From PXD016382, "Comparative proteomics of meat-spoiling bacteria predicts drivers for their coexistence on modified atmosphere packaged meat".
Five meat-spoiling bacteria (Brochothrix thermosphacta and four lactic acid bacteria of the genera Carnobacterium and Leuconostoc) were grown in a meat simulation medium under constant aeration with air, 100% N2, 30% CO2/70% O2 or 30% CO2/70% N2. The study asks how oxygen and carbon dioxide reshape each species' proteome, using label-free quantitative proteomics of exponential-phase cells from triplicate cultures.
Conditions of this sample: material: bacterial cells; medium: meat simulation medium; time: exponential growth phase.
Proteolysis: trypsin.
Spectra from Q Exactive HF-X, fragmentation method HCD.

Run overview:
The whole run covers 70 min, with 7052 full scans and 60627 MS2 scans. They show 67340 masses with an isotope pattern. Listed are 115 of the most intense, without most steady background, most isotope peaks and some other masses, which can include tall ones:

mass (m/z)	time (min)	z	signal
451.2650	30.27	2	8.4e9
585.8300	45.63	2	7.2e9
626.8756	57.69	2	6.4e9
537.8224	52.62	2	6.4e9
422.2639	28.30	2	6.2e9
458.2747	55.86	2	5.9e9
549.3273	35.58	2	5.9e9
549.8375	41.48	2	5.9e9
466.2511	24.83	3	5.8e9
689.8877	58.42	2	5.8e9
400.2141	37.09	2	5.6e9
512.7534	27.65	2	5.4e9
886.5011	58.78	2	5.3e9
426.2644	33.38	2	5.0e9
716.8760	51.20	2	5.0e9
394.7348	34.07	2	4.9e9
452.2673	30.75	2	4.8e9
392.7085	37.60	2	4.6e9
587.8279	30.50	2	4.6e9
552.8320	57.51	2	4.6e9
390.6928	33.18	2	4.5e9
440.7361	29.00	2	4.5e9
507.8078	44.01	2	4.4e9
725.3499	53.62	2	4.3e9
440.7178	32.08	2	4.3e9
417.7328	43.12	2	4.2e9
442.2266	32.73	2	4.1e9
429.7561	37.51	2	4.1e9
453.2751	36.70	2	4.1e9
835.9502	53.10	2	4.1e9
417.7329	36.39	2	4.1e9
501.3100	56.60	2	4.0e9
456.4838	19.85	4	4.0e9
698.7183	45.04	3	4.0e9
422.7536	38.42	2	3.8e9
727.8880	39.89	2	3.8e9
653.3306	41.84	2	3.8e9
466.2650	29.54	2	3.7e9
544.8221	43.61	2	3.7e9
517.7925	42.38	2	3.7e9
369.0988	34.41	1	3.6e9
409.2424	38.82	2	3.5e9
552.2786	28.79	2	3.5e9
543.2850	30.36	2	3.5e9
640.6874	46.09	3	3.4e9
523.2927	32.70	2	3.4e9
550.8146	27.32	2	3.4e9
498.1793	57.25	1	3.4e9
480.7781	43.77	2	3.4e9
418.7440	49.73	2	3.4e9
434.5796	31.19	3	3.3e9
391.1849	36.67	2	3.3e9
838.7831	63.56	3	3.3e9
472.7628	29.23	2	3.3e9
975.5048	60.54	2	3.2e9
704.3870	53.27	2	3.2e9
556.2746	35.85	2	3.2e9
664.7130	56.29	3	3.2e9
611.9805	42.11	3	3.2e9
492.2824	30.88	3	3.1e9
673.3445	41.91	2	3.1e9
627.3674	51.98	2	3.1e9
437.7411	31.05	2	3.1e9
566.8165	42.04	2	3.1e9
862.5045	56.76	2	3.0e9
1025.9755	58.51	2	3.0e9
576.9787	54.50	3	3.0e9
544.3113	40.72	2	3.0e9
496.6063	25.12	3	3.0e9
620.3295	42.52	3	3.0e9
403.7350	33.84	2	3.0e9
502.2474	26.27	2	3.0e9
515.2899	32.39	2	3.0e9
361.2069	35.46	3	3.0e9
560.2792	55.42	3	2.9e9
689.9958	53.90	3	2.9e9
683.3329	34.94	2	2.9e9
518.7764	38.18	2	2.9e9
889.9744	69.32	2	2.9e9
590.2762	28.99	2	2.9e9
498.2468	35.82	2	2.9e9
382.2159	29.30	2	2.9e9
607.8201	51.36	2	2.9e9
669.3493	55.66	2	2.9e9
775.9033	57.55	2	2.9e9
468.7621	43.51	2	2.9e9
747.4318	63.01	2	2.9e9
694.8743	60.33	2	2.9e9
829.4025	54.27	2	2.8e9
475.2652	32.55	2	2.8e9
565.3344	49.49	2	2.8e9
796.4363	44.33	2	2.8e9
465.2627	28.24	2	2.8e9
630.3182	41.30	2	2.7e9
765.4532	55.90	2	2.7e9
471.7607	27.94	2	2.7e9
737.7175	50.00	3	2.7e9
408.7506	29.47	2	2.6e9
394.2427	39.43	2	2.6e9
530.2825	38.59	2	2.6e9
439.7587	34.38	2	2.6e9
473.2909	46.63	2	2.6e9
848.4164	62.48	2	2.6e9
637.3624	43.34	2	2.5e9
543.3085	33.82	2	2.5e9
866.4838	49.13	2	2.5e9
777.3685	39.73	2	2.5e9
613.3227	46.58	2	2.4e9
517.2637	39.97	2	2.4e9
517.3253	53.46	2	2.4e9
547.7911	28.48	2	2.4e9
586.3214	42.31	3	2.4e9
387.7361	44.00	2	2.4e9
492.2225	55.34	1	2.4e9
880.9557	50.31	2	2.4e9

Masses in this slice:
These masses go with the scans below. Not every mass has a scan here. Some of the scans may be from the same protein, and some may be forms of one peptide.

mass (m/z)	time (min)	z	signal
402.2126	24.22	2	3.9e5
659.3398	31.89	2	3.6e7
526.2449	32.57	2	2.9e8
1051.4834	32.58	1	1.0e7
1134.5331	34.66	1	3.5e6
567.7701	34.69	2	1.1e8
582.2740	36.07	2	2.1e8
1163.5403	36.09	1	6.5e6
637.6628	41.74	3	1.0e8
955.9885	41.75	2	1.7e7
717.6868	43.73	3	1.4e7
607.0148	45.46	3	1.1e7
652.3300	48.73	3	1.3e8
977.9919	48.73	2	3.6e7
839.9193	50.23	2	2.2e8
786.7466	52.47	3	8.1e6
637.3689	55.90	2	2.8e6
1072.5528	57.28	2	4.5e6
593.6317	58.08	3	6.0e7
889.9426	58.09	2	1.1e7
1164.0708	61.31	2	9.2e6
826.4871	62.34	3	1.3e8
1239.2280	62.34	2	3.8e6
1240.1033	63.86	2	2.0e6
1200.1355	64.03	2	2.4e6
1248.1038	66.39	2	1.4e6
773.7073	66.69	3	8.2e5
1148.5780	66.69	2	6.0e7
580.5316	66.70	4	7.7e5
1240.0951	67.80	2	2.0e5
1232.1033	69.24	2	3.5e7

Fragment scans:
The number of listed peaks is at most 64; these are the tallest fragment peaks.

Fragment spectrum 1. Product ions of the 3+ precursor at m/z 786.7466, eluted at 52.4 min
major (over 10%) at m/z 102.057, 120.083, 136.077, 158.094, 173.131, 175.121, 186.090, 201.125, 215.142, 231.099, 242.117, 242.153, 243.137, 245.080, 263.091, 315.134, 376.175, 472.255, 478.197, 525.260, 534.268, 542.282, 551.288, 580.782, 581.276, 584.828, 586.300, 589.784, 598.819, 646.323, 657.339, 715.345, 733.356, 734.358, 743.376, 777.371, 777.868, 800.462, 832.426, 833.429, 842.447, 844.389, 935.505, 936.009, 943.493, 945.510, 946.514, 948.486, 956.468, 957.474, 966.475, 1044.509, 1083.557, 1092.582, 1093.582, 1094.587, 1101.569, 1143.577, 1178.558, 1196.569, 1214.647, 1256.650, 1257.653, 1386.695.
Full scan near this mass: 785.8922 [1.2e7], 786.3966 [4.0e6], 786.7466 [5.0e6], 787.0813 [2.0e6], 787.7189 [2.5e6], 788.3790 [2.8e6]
Top hit: GRAEISEVTGTIVSIEENPAER with an M+1 precursor, 99%
Source protein: DNA-directed RNA polymerase subunit beta' (rpoC, A0AB35G0Q7)
Matched peaks: 175.121 y1, 472.255 y4, 586.300 y5, 715.345 y6, 844.389 y7, 957.474 y8, 1044.509 y9, 1143.577 y10, 1256.650 y11, 743.376 b7, 842.447 b8, 943.493 b9, 1101.569 b11, 551.288 b11++, 1214.647 b12, 158.094 y1-NH3, 1083.557 b11-H2O, 542.282 b11-H2O++, 598.819 b12-H2O++, 102.057 imm. E, 1257.653 y11 isotope

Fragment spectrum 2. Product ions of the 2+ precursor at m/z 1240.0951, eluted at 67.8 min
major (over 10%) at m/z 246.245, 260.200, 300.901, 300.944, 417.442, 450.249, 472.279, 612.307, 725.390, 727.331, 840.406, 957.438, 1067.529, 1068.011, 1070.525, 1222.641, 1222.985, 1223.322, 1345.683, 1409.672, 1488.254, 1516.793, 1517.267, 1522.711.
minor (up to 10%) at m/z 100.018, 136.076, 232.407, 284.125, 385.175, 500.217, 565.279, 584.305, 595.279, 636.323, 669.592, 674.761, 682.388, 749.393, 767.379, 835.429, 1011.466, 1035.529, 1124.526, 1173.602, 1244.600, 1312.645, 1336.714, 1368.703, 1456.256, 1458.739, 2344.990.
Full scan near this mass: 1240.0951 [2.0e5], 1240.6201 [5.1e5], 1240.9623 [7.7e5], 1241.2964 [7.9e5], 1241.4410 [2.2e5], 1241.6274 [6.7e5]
Top hit: VMDPGETNLLPGMLM[Oxidation]DIADFQR, 85%
Source protein: DNA-directed RNA polymerase subunit beta' (rpoC, A0AB35G0Q7)
Matched peaks: 450.249 y3, 565.279 y4, 636.323 y5, 749.393 y6, 1011.466 y8, 1124.526 y9, 1409.672 y12, 1522.711 y13, 1067.529 y19++, 500.217 b5, 957.438 b9, 1070.525 b10, 1035.529 y19-CH4SO++, 284.125 internal PGE, 385.175 internal PGET, 612.307 internal PGETNL

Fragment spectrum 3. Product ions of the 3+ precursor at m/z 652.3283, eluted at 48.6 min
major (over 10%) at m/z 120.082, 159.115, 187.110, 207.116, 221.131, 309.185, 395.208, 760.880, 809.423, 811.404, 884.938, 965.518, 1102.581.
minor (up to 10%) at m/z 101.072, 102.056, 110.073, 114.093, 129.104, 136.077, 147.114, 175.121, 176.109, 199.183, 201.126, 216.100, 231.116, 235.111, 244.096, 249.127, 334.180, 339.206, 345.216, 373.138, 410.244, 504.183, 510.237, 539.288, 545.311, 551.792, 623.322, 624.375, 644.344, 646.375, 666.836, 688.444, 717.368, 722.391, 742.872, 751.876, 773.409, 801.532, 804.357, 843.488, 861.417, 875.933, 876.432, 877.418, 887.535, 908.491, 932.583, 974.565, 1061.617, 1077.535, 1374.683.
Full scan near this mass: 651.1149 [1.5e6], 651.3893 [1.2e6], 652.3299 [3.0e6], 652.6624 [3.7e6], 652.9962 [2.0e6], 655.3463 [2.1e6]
Top hit: SVFTSTTEHGVSVLDYGR, 99%
Source protein: DNA-directed RNA polymerase subunit beta' (rpoC, A0AB35G0Q7)
Matched peaks: 175.121 y1, 395.208 y3, 510.237 y4, 623.322 y5, 722.391 y6, 809.423 y7, 908.491 y8, 965.518 y9, 1102.581 y10, 551.792 y10++, 717.368 y13++, 760.880 y14++, 811.404 y15++, 884.938 y16++, 187.110 b2, 334.180 b3, 666.836 b13++, 751.876 y14-H2O++, 875.933 y16-H2O++, 876.432 y16-NH3++, 159.115 a2, 221.131 internal FT-CO, 231.116 internal FT-H2O, 249.127 internal FT, 102.056 imm. E, 110.073 imm. H, 120.082 imm. F, 136.077 imm. Y

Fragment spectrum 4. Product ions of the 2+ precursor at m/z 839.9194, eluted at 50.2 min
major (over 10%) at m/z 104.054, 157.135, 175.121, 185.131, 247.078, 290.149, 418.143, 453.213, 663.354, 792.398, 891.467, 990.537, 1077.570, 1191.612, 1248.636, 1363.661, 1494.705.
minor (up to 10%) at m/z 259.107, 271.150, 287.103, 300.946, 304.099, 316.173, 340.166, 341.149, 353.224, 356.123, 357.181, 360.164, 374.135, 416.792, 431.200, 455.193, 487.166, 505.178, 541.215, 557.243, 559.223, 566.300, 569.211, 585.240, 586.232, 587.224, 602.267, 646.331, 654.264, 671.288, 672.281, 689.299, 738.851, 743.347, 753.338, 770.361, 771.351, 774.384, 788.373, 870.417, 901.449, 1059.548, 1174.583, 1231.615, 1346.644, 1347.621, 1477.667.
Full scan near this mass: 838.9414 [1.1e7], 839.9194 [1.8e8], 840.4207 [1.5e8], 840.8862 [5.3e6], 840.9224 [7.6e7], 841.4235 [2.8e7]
Top hit: AIMDGNSVVEPLYDR, 99%
Source protein: DNA-directed RNA polymerase subunit beta' (rpoC, A0AB35G0Q7)
Matched peaks: 175.121 y1, 290.149 y2, 453.213 y3, 566.300 y4, 663.354 y5, 792.398 y6, 891.467 y7, 990.537 y8, 1077.570 y9, 1191.612 y10, 1248.636 y11, 1363.661 y12, 1494.705 y13, 185.131 b2, 316.173 b3, 431.200 b4, 602.267 b6, 689.299 b7, 788.373 b8, 646.331 y5-NH3, 774.384 y6-H2O, 1174.583 y10-NH3, 1231.615 y11-NH3, 1346.644 y12-NH3, 1477.667 y13-NH3, 738.851 y13-H2O++, 585.240 b6-NH3, 671.288 b7-H2O, 770.361 b8-H2O, 771.351 b8-NH3, 870.417 b9-NH3, 157.135 a2, 247.078 internal MD, 259.107 internal GNS, 287.103 internal DGN, 304.099 internal MDG, 360.164 internal IMD, 374.135 internal DGNS, 418.143 internal MDGN, 104.054 imm. M

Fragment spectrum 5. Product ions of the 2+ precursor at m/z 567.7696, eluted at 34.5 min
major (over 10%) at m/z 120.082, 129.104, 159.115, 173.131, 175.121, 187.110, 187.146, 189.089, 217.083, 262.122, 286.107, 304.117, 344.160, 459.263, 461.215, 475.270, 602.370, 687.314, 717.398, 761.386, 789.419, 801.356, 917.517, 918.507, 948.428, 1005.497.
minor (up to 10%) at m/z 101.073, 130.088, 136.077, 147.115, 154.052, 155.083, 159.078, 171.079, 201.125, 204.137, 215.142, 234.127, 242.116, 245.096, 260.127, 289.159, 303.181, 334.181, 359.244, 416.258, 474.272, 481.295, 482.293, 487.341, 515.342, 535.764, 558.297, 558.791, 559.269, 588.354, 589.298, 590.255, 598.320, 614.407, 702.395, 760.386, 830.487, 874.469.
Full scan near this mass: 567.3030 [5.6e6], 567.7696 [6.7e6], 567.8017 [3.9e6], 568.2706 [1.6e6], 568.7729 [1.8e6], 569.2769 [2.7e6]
Top hit: SVFNPENGDR, 99%
Source protein: DNA-directed RNA polymerase subunit beta' (rpoC, A0AB35G0Q7)
Matched peaks: 175.121 y1, 461.215 y4, 590.255 y5, 687.314 y6, 344.160 y6++, 801.356 y7, 948.428 y8, 187.110 b2, 334.181 b3, 159.115 a2, 234.127 internal FN-CO, 262.122 internal FN, 120.082 imm. F
Further peaks fit a co-eluting peptide: KSESLDDALR (2+), giving 359.244 y3, 474.272 y4, 589.298 y5, 789.419 y7, 1005.497 y9

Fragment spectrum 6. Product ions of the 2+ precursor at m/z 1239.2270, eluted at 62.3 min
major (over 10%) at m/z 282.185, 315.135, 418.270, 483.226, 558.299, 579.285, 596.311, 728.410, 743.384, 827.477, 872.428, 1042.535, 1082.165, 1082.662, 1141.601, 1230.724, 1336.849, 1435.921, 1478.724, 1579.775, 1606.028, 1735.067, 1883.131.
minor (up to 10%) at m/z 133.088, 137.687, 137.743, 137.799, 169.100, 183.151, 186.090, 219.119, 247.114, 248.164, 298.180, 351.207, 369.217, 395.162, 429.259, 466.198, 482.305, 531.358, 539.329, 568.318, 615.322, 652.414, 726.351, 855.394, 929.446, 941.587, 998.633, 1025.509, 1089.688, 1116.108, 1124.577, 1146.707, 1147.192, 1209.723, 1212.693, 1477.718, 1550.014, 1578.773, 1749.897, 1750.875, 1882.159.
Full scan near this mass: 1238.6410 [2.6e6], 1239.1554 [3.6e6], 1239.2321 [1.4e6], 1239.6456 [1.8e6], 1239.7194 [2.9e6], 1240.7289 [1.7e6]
Top hit: ANEPALFEGLVPATARPVLLGITK, 98%
Source protein: DNA-directed RNA polymerase subunit beta' (rpoC, A0AB35G0Q7)
Matched peaks: 248.164 y2, 418.270 y4, 531.358 y5, 1336.849 y13, 1435.921 y14, 1606.028 y16, 1735.067 y17, 1082.165 y21++, 186.090 b2, 315.135 b3, 483.226 b5, 596.311 b6, 743.384 b7, 872.428 b8, 929.446 b9, 1042.535 b10, 1141.601 b11, 395.162 b4-NH3, 466.198 b5-NH3, 579.285 b6-NH3, 726.351 b7-NH3, 855.394 b8-NH3, 1025.509 b10-NH3, 1124.577 b11-NH3, 568.318 a6, 1230.724 parent-NH3++, 169.100 internal PA, 282.185 internal PAL, 369.217 internal VPAT, 558.299 internal PALFE, 615.322 internal PALFEG, 1082.662 y21++ isotope

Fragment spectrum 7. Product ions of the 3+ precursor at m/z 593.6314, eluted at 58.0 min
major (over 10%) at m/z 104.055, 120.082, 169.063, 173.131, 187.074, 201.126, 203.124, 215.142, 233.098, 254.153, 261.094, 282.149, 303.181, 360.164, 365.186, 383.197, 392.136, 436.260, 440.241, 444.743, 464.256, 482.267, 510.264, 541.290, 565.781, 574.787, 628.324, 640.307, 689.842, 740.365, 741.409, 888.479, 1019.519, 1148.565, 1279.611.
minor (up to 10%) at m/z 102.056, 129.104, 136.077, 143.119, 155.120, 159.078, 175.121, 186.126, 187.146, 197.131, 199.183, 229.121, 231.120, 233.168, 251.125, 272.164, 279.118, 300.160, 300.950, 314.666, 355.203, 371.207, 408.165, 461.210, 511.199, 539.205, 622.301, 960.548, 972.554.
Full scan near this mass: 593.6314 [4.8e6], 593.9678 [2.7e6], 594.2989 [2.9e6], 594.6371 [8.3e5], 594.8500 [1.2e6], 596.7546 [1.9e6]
Top hit: EGLTVMEMFISTHGAR, 99%
Source protein: DNA-directed RNA polymerase subunit beta' (rpoC, A0AB35G0Q7)
Matched peaks: 175.121 y1, 303.181 y3, 440.241 y4, 541.290 y5, 628.324 y6, 314.666 y6++, 741.409 y7, 371.207 y7++, 888.479 y8, 444.743 y8++, 1019.519 y9, 510.264 y9++, 1148.565 y10, 574.787 y10++, 1279.611 y11, 640.307 y11++, 689.842 y12++, 740.365 y13++, 187.074 b2, 300.160 b3, 565.781 y10-H2O++, 169.063 b2-H2O, 282.149 b3-H2O, 383.197 b4-H2O, 482.267 b5-H2O, 102.056 a1, 159.078 a2, 272.164 a3, 173.131 internal TV-CO, 187.146 internal LT-CO, 197.131 internal LT-H2O, 201.126 internal TV, 203.124 internal VM-CO, 215.142 internal LT, 231.120 internal VM, 233.098 internal ME-CO, 251.125 internal MF-CO, 261.094 internal ME, 279.118 internal MF, 360.164 internal VME, 392.136 internal MEM, 408.165 internal EMF, 461.210 internal TVME, 539.205 internal MEMF, 104.055 imm. M, 120.082 imm. F

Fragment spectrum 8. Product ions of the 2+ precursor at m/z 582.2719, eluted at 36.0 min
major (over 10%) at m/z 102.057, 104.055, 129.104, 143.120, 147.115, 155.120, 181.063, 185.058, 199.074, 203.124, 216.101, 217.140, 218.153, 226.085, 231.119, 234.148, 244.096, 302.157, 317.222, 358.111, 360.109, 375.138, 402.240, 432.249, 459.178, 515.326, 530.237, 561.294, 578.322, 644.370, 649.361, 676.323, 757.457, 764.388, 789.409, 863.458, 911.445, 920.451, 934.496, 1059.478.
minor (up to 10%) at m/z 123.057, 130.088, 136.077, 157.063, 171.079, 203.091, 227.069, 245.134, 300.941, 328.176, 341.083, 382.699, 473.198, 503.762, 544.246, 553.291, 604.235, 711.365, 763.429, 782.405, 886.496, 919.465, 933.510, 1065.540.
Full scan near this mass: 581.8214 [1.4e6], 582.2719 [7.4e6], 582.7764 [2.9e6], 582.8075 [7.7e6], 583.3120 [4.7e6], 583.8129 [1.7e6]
Top hit: NEMIDEDVAK, 99%
Source protein: DNA-directed RNA polymerase subunit beta' (rpoC, A0AB35G0Q7)
Matched peaks: 147.115 y1, 218.153 y2, 317.222 y3, 432.249 y4, 561.294 y5, 676.323 y6, 789.409 y7, 920.451 y8, 244.096 b2, 375.138 b3, 129.104 y1-H2O, 130.088 y1-NH3, 226.085 b2-H2O, 227.069 b2-NH3, 358.111 b3-NH3, 216.101 a2, 217.140 internal MI-CO, 245.134 internal MI, 360.109 internal DED, 459.178 internal DEDV, 102.057 imm. E, 104.055 imm. M
Further peaks fit a co-eluting peptide: VMAVNAGSSSLK (2+), giving 231.119 b2, 302.157 b3, 578.322 y6, 649.361 y7, 933.510 y10

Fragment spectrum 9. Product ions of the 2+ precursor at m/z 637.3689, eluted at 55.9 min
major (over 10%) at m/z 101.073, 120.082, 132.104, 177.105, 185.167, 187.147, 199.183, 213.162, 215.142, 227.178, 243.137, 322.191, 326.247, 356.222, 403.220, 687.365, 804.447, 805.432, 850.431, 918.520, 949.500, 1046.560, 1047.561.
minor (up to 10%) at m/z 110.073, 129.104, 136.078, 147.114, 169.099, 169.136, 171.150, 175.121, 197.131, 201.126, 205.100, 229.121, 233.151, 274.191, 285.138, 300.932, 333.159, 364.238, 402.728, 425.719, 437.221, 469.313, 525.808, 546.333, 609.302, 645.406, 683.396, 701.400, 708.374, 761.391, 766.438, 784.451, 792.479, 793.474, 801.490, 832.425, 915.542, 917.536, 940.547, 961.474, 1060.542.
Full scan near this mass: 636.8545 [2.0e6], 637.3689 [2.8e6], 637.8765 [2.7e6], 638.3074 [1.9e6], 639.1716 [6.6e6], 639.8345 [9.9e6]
Top hit: IIELPVTAN[Deamidated]FR, 99%
Source protein: DNA-directed RNA polymerase subunit beta' (rpoC, A0AB35G0Q7)
Matched peaks: 175.121 y1, 322.191 y2, 437.221 y3, 609.302 y5, 708.374 y6, 805.432 y7, 403.220 y7++, 918.520 y8, 1047.561 y9, 227.178 b2, 356.222 b3, 469.313 b4, 199.183 a2, 169.136 internal PV-CO, 197.131 internal PV, 201.126 internal VT, 215.142 internal IE-CO, 243.137 internal IE, 120.082 imm. F

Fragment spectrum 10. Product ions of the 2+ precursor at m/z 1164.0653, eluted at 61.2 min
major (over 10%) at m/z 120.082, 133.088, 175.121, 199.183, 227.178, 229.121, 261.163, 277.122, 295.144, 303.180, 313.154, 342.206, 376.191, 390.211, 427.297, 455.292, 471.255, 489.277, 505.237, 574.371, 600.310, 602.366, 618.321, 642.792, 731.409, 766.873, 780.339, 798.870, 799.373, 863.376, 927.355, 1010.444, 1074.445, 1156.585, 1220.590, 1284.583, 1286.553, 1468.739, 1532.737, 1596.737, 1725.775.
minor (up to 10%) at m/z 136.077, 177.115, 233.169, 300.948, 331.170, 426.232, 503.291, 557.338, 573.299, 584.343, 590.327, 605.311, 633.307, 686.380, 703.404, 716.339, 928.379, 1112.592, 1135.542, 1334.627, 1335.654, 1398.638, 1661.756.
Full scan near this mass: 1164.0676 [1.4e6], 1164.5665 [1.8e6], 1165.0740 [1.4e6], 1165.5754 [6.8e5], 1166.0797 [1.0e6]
Top hit: LIDLFEPTNPIFM[Oxidation]M[Oxidation]QDSGAR, 90%
Source protein: DNA-directed RNA polymerase subunit beta' (rpoC, A0AB35G0Q7)
Matched peaks: 175.121 y1, 303.180 y3, 390.211 y4, 505.237 y5, 633.307 y6, 780.339 y7, 1074.445 y9, 1284.583 y11, 642.792 y11++, 1398.638 y12, 1596.737 y14, 798.870 y14++, 1725.775 y15, 863.376 y15++, 227.178 b2, 342.206 b3, 455.292 b4, 602.366 b5, 731.409 b6, 716.339 y7-CH4SO, 1010.444 y9-CH4SO, 1220.590 y11-CH4SO, 1334.627 y12-CH4SO, 1532.737 y14-CH4SO, 766.873 y14-CH4SO++, 584.343 b5-H2O, 199.183 a2, 427.297 a4, 229.121 internal ID, 233.169 internal LF-CO, 261.163 internal LF, 277.122 internal FE, 295.144 internal PTN-H2O, 313.154 internal PTN, 376.191 internal DLF, 489.277 internal IDLF, 120.082 imm. F, 799.373 y14++ isotope

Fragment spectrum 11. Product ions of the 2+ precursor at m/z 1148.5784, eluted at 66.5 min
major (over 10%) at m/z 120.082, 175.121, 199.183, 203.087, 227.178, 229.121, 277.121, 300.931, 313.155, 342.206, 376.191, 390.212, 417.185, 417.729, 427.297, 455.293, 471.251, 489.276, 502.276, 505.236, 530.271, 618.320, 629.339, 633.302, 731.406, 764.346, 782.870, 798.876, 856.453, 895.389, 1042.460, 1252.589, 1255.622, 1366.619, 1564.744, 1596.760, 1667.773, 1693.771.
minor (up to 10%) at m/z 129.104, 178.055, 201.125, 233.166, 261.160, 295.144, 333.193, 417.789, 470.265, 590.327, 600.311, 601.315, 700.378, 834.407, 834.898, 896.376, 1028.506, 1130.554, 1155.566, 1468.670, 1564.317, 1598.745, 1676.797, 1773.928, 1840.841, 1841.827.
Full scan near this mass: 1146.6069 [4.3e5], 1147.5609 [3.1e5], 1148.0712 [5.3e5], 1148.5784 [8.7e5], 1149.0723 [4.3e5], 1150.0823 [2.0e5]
Top hit: LIDLFEPTNPIFMMQDSGAR with an M+1 precursor, 99%
Source protein: DNA-directed RNA polymerase subunit beta' (rpoC, A0AB35G0Q7)
Matched peaks: 175.121 y1, 390.212 y4, 505.236 y5, 633.302 y6, 764.346 y7, 895.389 y8, 1042.460 y9, 1252.589 y11, 1366.619 y12, 1564.744 y14, 782.870 y14++, 1693.771 y15, 1840.841 y16, 227.178 b2, 342.206 b3, 455.293 b4, 731.406 b6, 199.183 a2, 427.297 a4, 201.125 internal ID-CO, 229.121 internal ID, 233.166 internal LF-CO, 261.160 internal LF, 277.121 internal FE, 295.144 internal PTN-H2O, 313.155 internal PTN, 376.191 internal DLF, 489.276 internal IDLF, 120.082 imm. F

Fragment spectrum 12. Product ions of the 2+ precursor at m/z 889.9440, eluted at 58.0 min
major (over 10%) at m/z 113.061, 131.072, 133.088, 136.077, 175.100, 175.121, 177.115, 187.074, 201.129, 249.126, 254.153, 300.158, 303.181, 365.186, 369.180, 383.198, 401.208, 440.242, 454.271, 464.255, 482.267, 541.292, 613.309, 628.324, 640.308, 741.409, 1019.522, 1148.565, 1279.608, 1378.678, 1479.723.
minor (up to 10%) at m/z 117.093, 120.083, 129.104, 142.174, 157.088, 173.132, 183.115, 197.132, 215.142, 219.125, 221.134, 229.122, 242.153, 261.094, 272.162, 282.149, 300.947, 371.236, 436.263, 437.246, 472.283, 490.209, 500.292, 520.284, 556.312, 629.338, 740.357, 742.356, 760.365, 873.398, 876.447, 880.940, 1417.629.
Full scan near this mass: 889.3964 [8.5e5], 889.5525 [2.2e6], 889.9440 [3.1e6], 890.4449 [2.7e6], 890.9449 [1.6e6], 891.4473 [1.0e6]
The same neutral mass as scan 7, in a different charge state and at about the same time. Recurring here: scan 7's y4, y5, y6, y7, y9, y10, y11 and y11++.
Top hit: EGLTVMEMFISTHGAR, 99%
Source protein: DNA-directed RNA polymerase subunit beta' (rpoC, A0AB35G0Q7)
Matched peaks: 175.121 y1, 303.181 y3, 440.242 y4, 541.292 y5, 628.324 y6, 741.409 y7, 1019.522 y9, 1148.565 y10, 1279.608 y11, 640.308 y11++, 1378.678 y12, 1479.723 y13, 187.074 b2, 300.158 b3, 401.208 b4, 760.365 b7, 282.149 b3-H2O, 383.198 b4-H2O, 482.267 b5-H2O, 613.309 b6-H2O, 742.356 b7-H2O, 873.398 b8-H2O, 272.162 a3, 880.940 parent-H2O++, 197.132 internal LT-H2O, 215.142 internal LT, 261.094 internal ME, 371.236 internal GLTV, 120.083 imm. F

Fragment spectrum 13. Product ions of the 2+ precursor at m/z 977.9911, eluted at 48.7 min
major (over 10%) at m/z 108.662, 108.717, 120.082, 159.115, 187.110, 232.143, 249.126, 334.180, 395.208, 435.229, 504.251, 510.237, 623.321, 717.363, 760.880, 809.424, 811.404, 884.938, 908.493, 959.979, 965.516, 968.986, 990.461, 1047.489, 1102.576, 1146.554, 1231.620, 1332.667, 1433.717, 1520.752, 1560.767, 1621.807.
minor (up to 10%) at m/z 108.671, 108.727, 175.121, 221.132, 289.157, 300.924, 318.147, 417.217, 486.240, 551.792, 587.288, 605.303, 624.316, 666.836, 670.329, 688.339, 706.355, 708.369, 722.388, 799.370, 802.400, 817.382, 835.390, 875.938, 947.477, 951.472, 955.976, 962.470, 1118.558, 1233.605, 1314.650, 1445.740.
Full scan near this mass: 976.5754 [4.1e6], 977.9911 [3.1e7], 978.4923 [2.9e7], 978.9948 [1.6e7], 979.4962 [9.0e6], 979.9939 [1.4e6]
Same neutral mass as scan 3, at another charge and at about the same time. Recurring here: that scan's y8, y9, y10, y10++, y13++, y14++, y15++ and y16++.
Top hit: SVFTSTTEHGVSVLDYGR, 99%
Source protein: DNA-directed RNA polymerase subunit beta' (rpoC, A0AB35G0Q7)
Matched peaks: 175.121 y1, 232.143 y2, 395.208 y3, 510.237 y4, 623.321 y5, 722.388 y6, 809.424 y7, 908.493 y8, 965.516 y9, 1102.576 y10, 551.792 y10++, 1231.620 y11, 1433.717 y13, 717.363 y13++, 1520.752 y14, 760.880 y14++, 1621.807 y15, 811.404 y15++, 884.938 y16++, 187.110 b2, 334.180 b3, 435.229 b4, 990.461 b9, 1047.489 b10, 1146.554 b11, 1332.667 b13, 666.836 b13++, 1445.740 b14, 1560.767 b15, 802.400 y15-H2O++, 875.938 y16-H2O++, 417.217 b4-H2O, 504.251 b5-H2O, 605.303 b6-H2O, 706.355 b7-H2O, 835.390 b8-H2O, 1314.650 b13-H2O, 159.115 a2, 962.470 a9, 1118.558 a11, 968.986 parent-H2O++, 221.132 internal FT-CO, 249.126 internal FT, 120.082 imm. F

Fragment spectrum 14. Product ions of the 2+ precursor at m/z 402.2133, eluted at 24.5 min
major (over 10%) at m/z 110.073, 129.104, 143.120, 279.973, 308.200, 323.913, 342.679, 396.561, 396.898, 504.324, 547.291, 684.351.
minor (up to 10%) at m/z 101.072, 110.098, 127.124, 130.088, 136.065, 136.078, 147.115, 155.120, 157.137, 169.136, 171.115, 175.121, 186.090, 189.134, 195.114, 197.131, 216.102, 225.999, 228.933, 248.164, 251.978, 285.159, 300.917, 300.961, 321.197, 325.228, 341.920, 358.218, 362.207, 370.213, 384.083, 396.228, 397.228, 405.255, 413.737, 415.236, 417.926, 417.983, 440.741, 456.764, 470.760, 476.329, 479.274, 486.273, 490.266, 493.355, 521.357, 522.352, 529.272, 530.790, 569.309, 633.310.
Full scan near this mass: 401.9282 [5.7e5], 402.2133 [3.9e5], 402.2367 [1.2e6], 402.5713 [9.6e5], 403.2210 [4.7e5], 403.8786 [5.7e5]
Top hit: GLM[Oxidation]AGPGGK, 90%
Source protein: DNA-directed RNA polymerase subunit beta' (rpoC, A0AB35G0Q7)
Matched peaks: 147.115 y1, 415.236 y5, 486.273 y6, 633.310 y7, 171.115 b2, 129.104 y1-H2O, 130.088 y1-NH3, 569.309 y7-CH4SO, 143.120 a2, 370.213 parent-CH4SO++

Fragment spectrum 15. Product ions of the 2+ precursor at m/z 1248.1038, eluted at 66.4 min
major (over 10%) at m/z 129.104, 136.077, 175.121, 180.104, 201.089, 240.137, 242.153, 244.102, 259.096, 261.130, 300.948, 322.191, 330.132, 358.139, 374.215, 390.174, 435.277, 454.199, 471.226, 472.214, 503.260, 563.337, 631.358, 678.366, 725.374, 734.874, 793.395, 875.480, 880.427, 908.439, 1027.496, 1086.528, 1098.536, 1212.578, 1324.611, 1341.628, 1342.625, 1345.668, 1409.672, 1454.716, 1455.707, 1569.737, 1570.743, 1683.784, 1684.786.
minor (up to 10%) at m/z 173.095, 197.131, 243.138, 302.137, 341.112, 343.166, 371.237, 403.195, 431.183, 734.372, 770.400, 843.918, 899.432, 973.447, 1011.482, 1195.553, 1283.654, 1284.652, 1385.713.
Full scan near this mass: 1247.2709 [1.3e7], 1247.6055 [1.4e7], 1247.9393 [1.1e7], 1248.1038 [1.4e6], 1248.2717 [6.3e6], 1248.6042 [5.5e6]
Top hit: VM[Oxidation]DPGETNLLPGMLM[Oxidation]DIADFQR, 30% or VM[Oxidation]DPGETNLLPGM[Oxidation]LMDIADFQR, 15% or TGNTPDGRREGEAFAPGANPMHGR, 10%
Source protein: DNA-directed RNA polymerase subunit beta' (rpoC, A0AB35G0Q7), if the peptide is right
Matched peaks (best match): 175.121 y1, 1409.672 y12, 973.447 b9, 1086.528 b10

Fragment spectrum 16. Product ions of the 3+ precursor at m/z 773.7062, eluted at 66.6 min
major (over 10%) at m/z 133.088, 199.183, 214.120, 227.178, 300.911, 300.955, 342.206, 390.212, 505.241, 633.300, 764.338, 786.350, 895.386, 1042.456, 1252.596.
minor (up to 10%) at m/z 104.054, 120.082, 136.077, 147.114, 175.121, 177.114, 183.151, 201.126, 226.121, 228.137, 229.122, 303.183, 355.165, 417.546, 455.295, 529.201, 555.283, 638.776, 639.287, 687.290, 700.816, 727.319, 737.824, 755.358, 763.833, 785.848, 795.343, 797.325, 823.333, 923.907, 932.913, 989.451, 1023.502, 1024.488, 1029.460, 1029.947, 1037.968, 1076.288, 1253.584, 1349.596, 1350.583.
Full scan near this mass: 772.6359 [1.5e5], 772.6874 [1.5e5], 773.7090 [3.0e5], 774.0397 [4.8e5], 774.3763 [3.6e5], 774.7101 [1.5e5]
Compared with scan 10, the neutral mass is about 8.02 Da lighter. The peaks in common include scan 10's b2, b3, b4, y1, y3, y4, y5 and y6.
Top hit: LIDLFEPTNPIFMMQDSGAR with an aluminium ion in place of three protons (+23.958 Da) (unlocalised), 90%
Source protein: DNA-directed RNA polymerase subunit beta' (rpoC, A0AB35G0Q7)
Matched peaks: 175.121 y1, 303.183 y3, 390.212 y4, 505.241 y5, 633.300 y6, 764.338 y7, 895.386 y8, 1042.456 y9, 1252.596 y11, 932.913 y16++, 989.451 y17++, 227.178 b2, 342.206 b3, 455.295 b4, 755.358 b6, 1349.596 y12-NH3, 923.907 y16-H2O++, 1037.968 y18-H2O++, 199.183 a2, 201.126 internal ID-CO, 229.122 internal ID, 104.054 imm. M, 120.082 imm. F

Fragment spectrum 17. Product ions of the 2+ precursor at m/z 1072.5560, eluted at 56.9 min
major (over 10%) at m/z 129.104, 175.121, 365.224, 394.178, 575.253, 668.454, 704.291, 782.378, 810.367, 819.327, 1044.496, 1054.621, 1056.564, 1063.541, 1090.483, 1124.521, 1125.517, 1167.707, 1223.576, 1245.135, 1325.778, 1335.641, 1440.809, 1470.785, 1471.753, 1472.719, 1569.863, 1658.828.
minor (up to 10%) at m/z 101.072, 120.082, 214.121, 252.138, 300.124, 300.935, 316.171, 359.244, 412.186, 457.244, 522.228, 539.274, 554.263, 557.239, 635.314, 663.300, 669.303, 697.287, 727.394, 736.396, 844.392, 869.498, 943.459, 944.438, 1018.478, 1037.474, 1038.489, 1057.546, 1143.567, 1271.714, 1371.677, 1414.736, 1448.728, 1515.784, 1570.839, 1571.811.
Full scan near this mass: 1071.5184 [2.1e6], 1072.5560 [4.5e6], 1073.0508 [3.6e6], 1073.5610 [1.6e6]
Top hit: AEISEVTGTIVSIEENPAER, 90%
Source protein: DNA-directed RNA polymerase subunit beta' (rpoC, A0AB35G0Q7)
Matched peaks: 175.121 y1, 844.392 y7, 1044.496 y9, 1143.567 y10, 1414.736 y13, 1515.784 y14, 1063.541 parent-H2O++

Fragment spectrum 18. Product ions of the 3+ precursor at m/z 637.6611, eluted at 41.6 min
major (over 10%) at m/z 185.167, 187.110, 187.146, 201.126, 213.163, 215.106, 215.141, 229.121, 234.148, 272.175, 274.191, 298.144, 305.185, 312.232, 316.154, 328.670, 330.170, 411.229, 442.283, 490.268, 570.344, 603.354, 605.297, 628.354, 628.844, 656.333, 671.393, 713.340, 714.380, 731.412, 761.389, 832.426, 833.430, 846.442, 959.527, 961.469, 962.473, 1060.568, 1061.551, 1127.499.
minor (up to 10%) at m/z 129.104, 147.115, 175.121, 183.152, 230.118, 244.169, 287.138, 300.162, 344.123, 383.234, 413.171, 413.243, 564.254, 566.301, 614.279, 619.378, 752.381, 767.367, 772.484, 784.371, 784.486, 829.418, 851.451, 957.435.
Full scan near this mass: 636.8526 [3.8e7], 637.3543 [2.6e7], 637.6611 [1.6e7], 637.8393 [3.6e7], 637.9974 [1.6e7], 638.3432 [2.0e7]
Top hit: NFHTGGVAGGNDITQGLPR, 90%
Source protein: DNA-directed RNA polymerase subunit beta' (rpoC, A0AB35G0Q7)
Matched peaks: 175.121 y1, 272.175 y2, 442.283 y4, 570.344 y5, 671.393 y6, 784.486 y7, 614.279 b6, 713.340 b7, 1127.499 b12, 564.254 b12++
Further peaks fit a co-eluting peptide: DVTIDQLGQASK (2+), giving 147.115 y1, 215.106 b2, 234.148 y2, 305.185 y3, 316.154 b3, 490.268 y5, 603.354 y6, 731.412 y7, 846.442 y8, 959.527 y9

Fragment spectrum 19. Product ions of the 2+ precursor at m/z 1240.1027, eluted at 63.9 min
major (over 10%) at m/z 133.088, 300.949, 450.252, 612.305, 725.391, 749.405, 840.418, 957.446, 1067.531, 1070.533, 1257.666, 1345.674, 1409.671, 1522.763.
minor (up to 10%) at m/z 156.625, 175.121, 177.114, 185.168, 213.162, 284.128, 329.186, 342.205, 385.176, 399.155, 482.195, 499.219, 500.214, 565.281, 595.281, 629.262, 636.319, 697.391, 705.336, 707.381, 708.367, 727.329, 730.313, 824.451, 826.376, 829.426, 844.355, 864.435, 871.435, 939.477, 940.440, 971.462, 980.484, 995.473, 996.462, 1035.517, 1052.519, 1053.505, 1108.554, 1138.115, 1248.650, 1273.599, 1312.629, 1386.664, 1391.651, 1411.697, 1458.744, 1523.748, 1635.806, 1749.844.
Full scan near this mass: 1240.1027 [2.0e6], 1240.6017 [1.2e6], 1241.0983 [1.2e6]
The same precursor as scan 2, but 4 min earlier. A modification may sit on another residue here, which would move the fragments between the two sites. The peaks in common include that scan's b9, b10, y3, y4, y5, y6, y12 and y19++.
Top hit: VMDPGETNLLPGM[Oxidation]LMDIADFQR, 99%
Source protein: DNA-directed RNA polymerase subunit beta' (rpoC, A0AB35G0Q7)
Matched peaks: 175.121 y1, 450.252 y3, 565.281 y4, 636.319 y5, 749.405 y6, 864.435 y7, 995.473 y8, 1108.554 y9, 1312.629 y11, 1409.671 y12, 705.336 y12++, 1522.763 y13, 1067.531 y19++, 500.214 b5, 629.262 b6, 730.313 b7, 844.355 b8, 957.446 b9, 1070.533 b10, 1345.674 y12-CH4SO, 1391.651 y12-H2O, 1052.519 b10-H2O, 1053.505 b10-NH3, 284.128 internal PGE, 329.186 internal TNL, 385.176 internal PGET, 399.155 internal DPGE, 499.219 internal PGETN, 612.305 internal PGETNL

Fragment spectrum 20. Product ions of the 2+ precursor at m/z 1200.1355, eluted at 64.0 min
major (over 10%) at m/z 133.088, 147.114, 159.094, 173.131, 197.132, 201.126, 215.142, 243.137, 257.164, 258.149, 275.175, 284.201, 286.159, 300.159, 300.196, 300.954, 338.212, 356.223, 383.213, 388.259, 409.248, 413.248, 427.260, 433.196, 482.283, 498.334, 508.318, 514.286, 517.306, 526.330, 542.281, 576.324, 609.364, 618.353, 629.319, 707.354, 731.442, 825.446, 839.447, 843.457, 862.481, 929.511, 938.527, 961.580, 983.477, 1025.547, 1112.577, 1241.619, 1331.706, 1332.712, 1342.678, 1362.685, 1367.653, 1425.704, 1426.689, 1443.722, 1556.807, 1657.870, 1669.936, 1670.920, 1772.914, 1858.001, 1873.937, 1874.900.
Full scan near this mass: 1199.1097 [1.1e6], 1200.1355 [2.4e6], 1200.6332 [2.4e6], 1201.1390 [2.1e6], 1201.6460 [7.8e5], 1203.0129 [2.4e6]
Top hit: ELLAVTDTLTTESYMLTEIQK, 99%
Source protein: DNA-directed RNA polymerase subunit beta' (rpoC, A0AB35G0Q7)
Matched peaks: 147.114 y1, 275.175 y2, 388.259 y3, 517.306 y4, 618.353 y5, 731.442 y6, 862.481 y7, 1025.547 y8, 1112.577 y9, 1241.619 y10, 1342.678 y11, 1443.722 y12, 1556.807 y13, 1657.870 y14, 1873.937 y16, 243.137 b2, 356.223 b3, 427.260 b4, 526.330 b5, 843.457 b8, 257.164 y2-H2O, 258.149 y2-NH3, 1425.704 y12-H2O, 1426.689 y12-NH3, 338.212 b3-H2O, 409.248 b4-H2O, 508.318 b5-H2O, 609.364 b6-H2O, 825.446 b8-H2O, 938.527 b9-H2O, 215.142 a2, 498.334 a5, 173.131 internal VT-CO, 201.126 internal VT, 284.201 internal LAV

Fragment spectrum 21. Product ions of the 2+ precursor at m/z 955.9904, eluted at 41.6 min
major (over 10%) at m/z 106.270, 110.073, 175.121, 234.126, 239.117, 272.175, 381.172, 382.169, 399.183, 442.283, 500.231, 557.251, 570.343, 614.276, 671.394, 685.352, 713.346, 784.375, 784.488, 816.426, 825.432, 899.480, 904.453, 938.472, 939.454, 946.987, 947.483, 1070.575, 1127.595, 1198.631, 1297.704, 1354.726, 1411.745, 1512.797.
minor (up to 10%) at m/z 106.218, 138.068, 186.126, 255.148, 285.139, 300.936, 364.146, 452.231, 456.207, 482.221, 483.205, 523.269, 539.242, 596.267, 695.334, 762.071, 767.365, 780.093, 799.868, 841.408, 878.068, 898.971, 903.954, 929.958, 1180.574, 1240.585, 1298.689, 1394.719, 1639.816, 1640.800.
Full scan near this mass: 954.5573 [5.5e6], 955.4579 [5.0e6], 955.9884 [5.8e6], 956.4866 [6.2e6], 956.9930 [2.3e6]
Same neutral mass as scan 18, at another charge and at about the same time. The peaks in common include that scan's b6, b7, y1, y2, y4, y5 and y6.
Top hit: NFHTGGVAGGNDITQGLPR, 99%
Source protein: DNA-directed RNA polymerase subunit beta' (rpoC, A0AB35G0Q7)
Matched peaks: 175.121 y1, 272.175 y2, 442.283 y4, 570.343 y5, 671.394 y6, 1070.575 y10, 1127.595 y11, 1198.631 y12, 1297.704 y13, 1354.726 y14, 1411.745 y15, 1512.797 y16, 825.432 y17++, 898.971 y18++, 399.183 b3, 500.231 b4, 557.251 b5, 614.276 b6, 713.346 b7, 841.408 b9, 1240.585 b13, 1639.816 b17, 255.148 y2-NH3, 1394.719 y15-NH3, 816.426 y17-H2O++, 381.172 b3-H2O, 482.221 b4-H2O, 483.205 b4-NH3, 539.242 b5-H2O, 596.267 b6-H2O, 695.334 b7-H2O, 234.126 a2, 685.352 a7, 946.987 parent-H2O++, 947.483 parent-NH3++, 239.117 internal HT, 285.139 internal FH, 110.073 imm. H, 899.480 y18++ isotope

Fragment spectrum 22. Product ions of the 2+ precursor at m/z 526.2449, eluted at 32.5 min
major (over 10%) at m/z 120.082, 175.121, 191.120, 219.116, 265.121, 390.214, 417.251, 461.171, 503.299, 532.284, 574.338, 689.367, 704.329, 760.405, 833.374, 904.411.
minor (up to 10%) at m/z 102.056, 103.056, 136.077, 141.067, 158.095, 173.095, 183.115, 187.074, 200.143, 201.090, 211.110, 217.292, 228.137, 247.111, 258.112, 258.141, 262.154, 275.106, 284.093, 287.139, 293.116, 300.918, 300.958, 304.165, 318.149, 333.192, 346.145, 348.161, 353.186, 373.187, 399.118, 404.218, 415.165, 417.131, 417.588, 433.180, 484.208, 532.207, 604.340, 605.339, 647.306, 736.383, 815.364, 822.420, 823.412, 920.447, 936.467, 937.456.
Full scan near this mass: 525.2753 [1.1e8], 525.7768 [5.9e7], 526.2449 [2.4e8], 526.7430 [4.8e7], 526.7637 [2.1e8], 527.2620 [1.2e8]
Top hit: FAEGDDIER, 99%
Source protein: DNA-directed RNA polymerase subunit beta' (rpoC, A0AB35G0Q7)
Matched peaks: 175.121 y1, 304.165 y2, 417.251 y3, 532.284 y4, 647.306 y5, 704.329 y6, 833.374 y7, 904.411 y8, 219.116 b2, 348.161 b3, 158.095 y1-NH3, 287.139 y2-NH3, 815.364 y7-H2O, 191.120 a2, 173.095 internal AE-CO, 187.074 internal EG, 201.090 internal AE, 258.112 internal AEG, 417.131 internal EGDD, 102.056 imm. E, 120.082 imm. F
Further peaks fit a co-eluting peptide: EYADAIGASR (2+), giving 262.154 y2, 293.116 b2, 333.192 y3, 390.214 y4, 503.299 y5, 574.338 y6, 689.367 y7, 760.405 y8

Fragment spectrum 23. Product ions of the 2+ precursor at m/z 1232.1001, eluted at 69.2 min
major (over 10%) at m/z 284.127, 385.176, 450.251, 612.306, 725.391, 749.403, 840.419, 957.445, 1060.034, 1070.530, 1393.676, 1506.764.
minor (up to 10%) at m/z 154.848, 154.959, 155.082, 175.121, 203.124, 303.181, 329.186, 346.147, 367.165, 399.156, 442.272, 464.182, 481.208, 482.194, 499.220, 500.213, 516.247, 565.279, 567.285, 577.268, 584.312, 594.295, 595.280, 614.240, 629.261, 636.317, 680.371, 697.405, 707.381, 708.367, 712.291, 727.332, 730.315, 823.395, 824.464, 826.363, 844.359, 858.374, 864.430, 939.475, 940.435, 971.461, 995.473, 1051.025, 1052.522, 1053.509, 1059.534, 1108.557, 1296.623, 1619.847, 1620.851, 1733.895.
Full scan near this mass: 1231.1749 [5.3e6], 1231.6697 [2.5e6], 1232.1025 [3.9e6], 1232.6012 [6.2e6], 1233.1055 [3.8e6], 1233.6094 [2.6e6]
Against scan 2, this peptide measures about 15.99 Da lighter. Recurring here: that scan's b9, b10, y3, y4, y5 and y6. Shifted by that mass, divided by the ion's charge: scan 2's y8 to 995.473, y9 to 1108.557, y12 to 1393.676, y19++ to 1059.534.
Top hit: VMDPGETNLLPGMLMDIADFQR, 99%
Source protein: DNA-directed RNA polymerase subunit beta' (rpoC, A0AB35G0Q7)
Matched peaks: 175.121 y1, 303.181 y2, 450.251 y3, 565.279 y4, 636.317 y5, 749.403 y6, 864.430 y7, 995.473 y8, 1108.557 y9, 1296.623 y11, 1393.676 y12, 1506.764 y13, 1619.847 y14, 1733.895 y15, 1059.534 y19++, 346.147 b3, 629.261 b6, 730.315 b7, 844.359 b8, 957.445 b9, 1070.530 b10, 1051.025 y19-NH3++, 1052.522 b10-H2O, 1053.509 b10-NH3, 203.124 a2, 155.082 internal PG, 284.127 internal PGE, 329.186 internal TNL, 385.176 internal PGET, 399.156 internal DPGE, 442.272 internal TNLL, 499.220 internal PGETN, 612.306 internal PGETNL, 1060.034 y19++ isotope, 1620.851 y14 isotope

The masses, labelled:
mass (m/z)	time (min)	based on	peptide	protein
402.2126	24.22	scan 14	GLM[Oxidation]AGPGGK	rpoC
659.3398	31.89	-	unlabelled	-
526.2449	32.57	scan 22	FAEGDDIER	rpoC
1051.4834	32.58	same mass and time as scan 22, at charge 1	FAEGDDIER	rpoC
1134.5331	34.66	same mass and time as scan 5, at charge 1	SVFNPENGDR	rpoC
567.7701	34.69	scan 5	SVFNPENGDR	rpoC
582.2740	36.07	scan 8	NEMIDEDVAK	rpoC
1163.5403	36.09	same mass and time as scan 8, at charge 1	NEMIDEDVAK	rpoC
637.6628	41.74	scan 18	NFHTGGVAGGNDITQGLPR	rpoC
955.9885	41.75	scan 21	NFHTGGVAGGNDITQGLPR	rpoC
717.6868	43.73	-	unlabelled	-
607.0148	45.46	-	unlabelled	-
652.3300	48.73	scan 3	SVFTSTTEHGVSVLDYGR	rpoC
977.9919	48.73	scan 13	SVFTSTTEHGVSVLDYGR	rpoC
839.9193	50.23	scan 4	AIMDGNSVVEPLYDR	rpoC
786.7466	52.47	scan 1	GRAEISEVTGTIVSIEENPAER with an M+1 precursor	rpoC
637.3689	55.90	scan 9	IIELPVTAN[Deamidated]FR	rpoC
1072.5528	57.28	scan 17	AEISEVTGTIVSIEENPAER	rpoC
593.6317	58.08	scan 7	EGLTVMEMFISTHGAR	rpoC
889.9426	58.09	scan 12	EGLTVMEMFISTHGAR	rpoC
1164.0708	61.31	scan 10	LIDLFEPTNPIFM[Oxidation]M[Oxidation]QDSGAR	rpoC
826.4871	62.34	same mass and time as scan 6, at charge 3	ANEPALFEGLVPATARPVLLGITK	rpoC
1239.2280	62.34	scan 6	ANEPALFEGLVPATARPVLLGITK	rpoC
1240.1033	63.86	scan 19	VMDPGETNLLPGM[Oxidation]LMDIADFQR	rpoC
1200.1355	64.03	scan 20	ELLAVTDTLTTESYMLTEIQK	rpoC
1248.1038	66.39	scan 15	VM[Oxidation]DPGETNLLPGMLM[Oxidation]DIADFQR (only a guess)	rpoC, if the peptide is right
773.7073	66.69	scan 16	LIDLFEPTNPIFMMQDSGAR and an aluminium ion in place of three protons (+23.958 Da), position not fixed by the fragments	rpoC
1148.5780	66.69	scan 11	LIDLFEPTNPIFMMQDSGAR with an M+1 precursor	rpoC
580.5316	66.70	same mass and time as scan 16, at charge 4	LIDLFEPTNPIFMMQDSGAR + an aluminium ion in place of three protons (+23.958 Da) (site open)	rpoC
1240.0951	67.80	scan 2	VMDPGETNLLPGMLM[Oxidation]DIADFQR	rpoC
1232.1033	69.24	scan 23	VMDPGETNLLPGMLMDIADFQR	rpoC

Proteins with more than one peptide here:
- Scans 1, 2, 3, 4, 5, 6, 7, 8, 9, 10, 11, 12, 13, 14, 16, 17, 18, 19, 20, 21, 22 and 23: 15 peptides of DNA-directed RNA polymerase subunit beta' (rpoC, A0AB35G0Q7). These scans cover residues 717-736, 750-785, 829-843, 852-861, 866-875, 889-906, 939-957, 969-990, 1015-1023, 1036-1056 and 1083-1128 of its 1220 residues. Scan 15 may belong here too.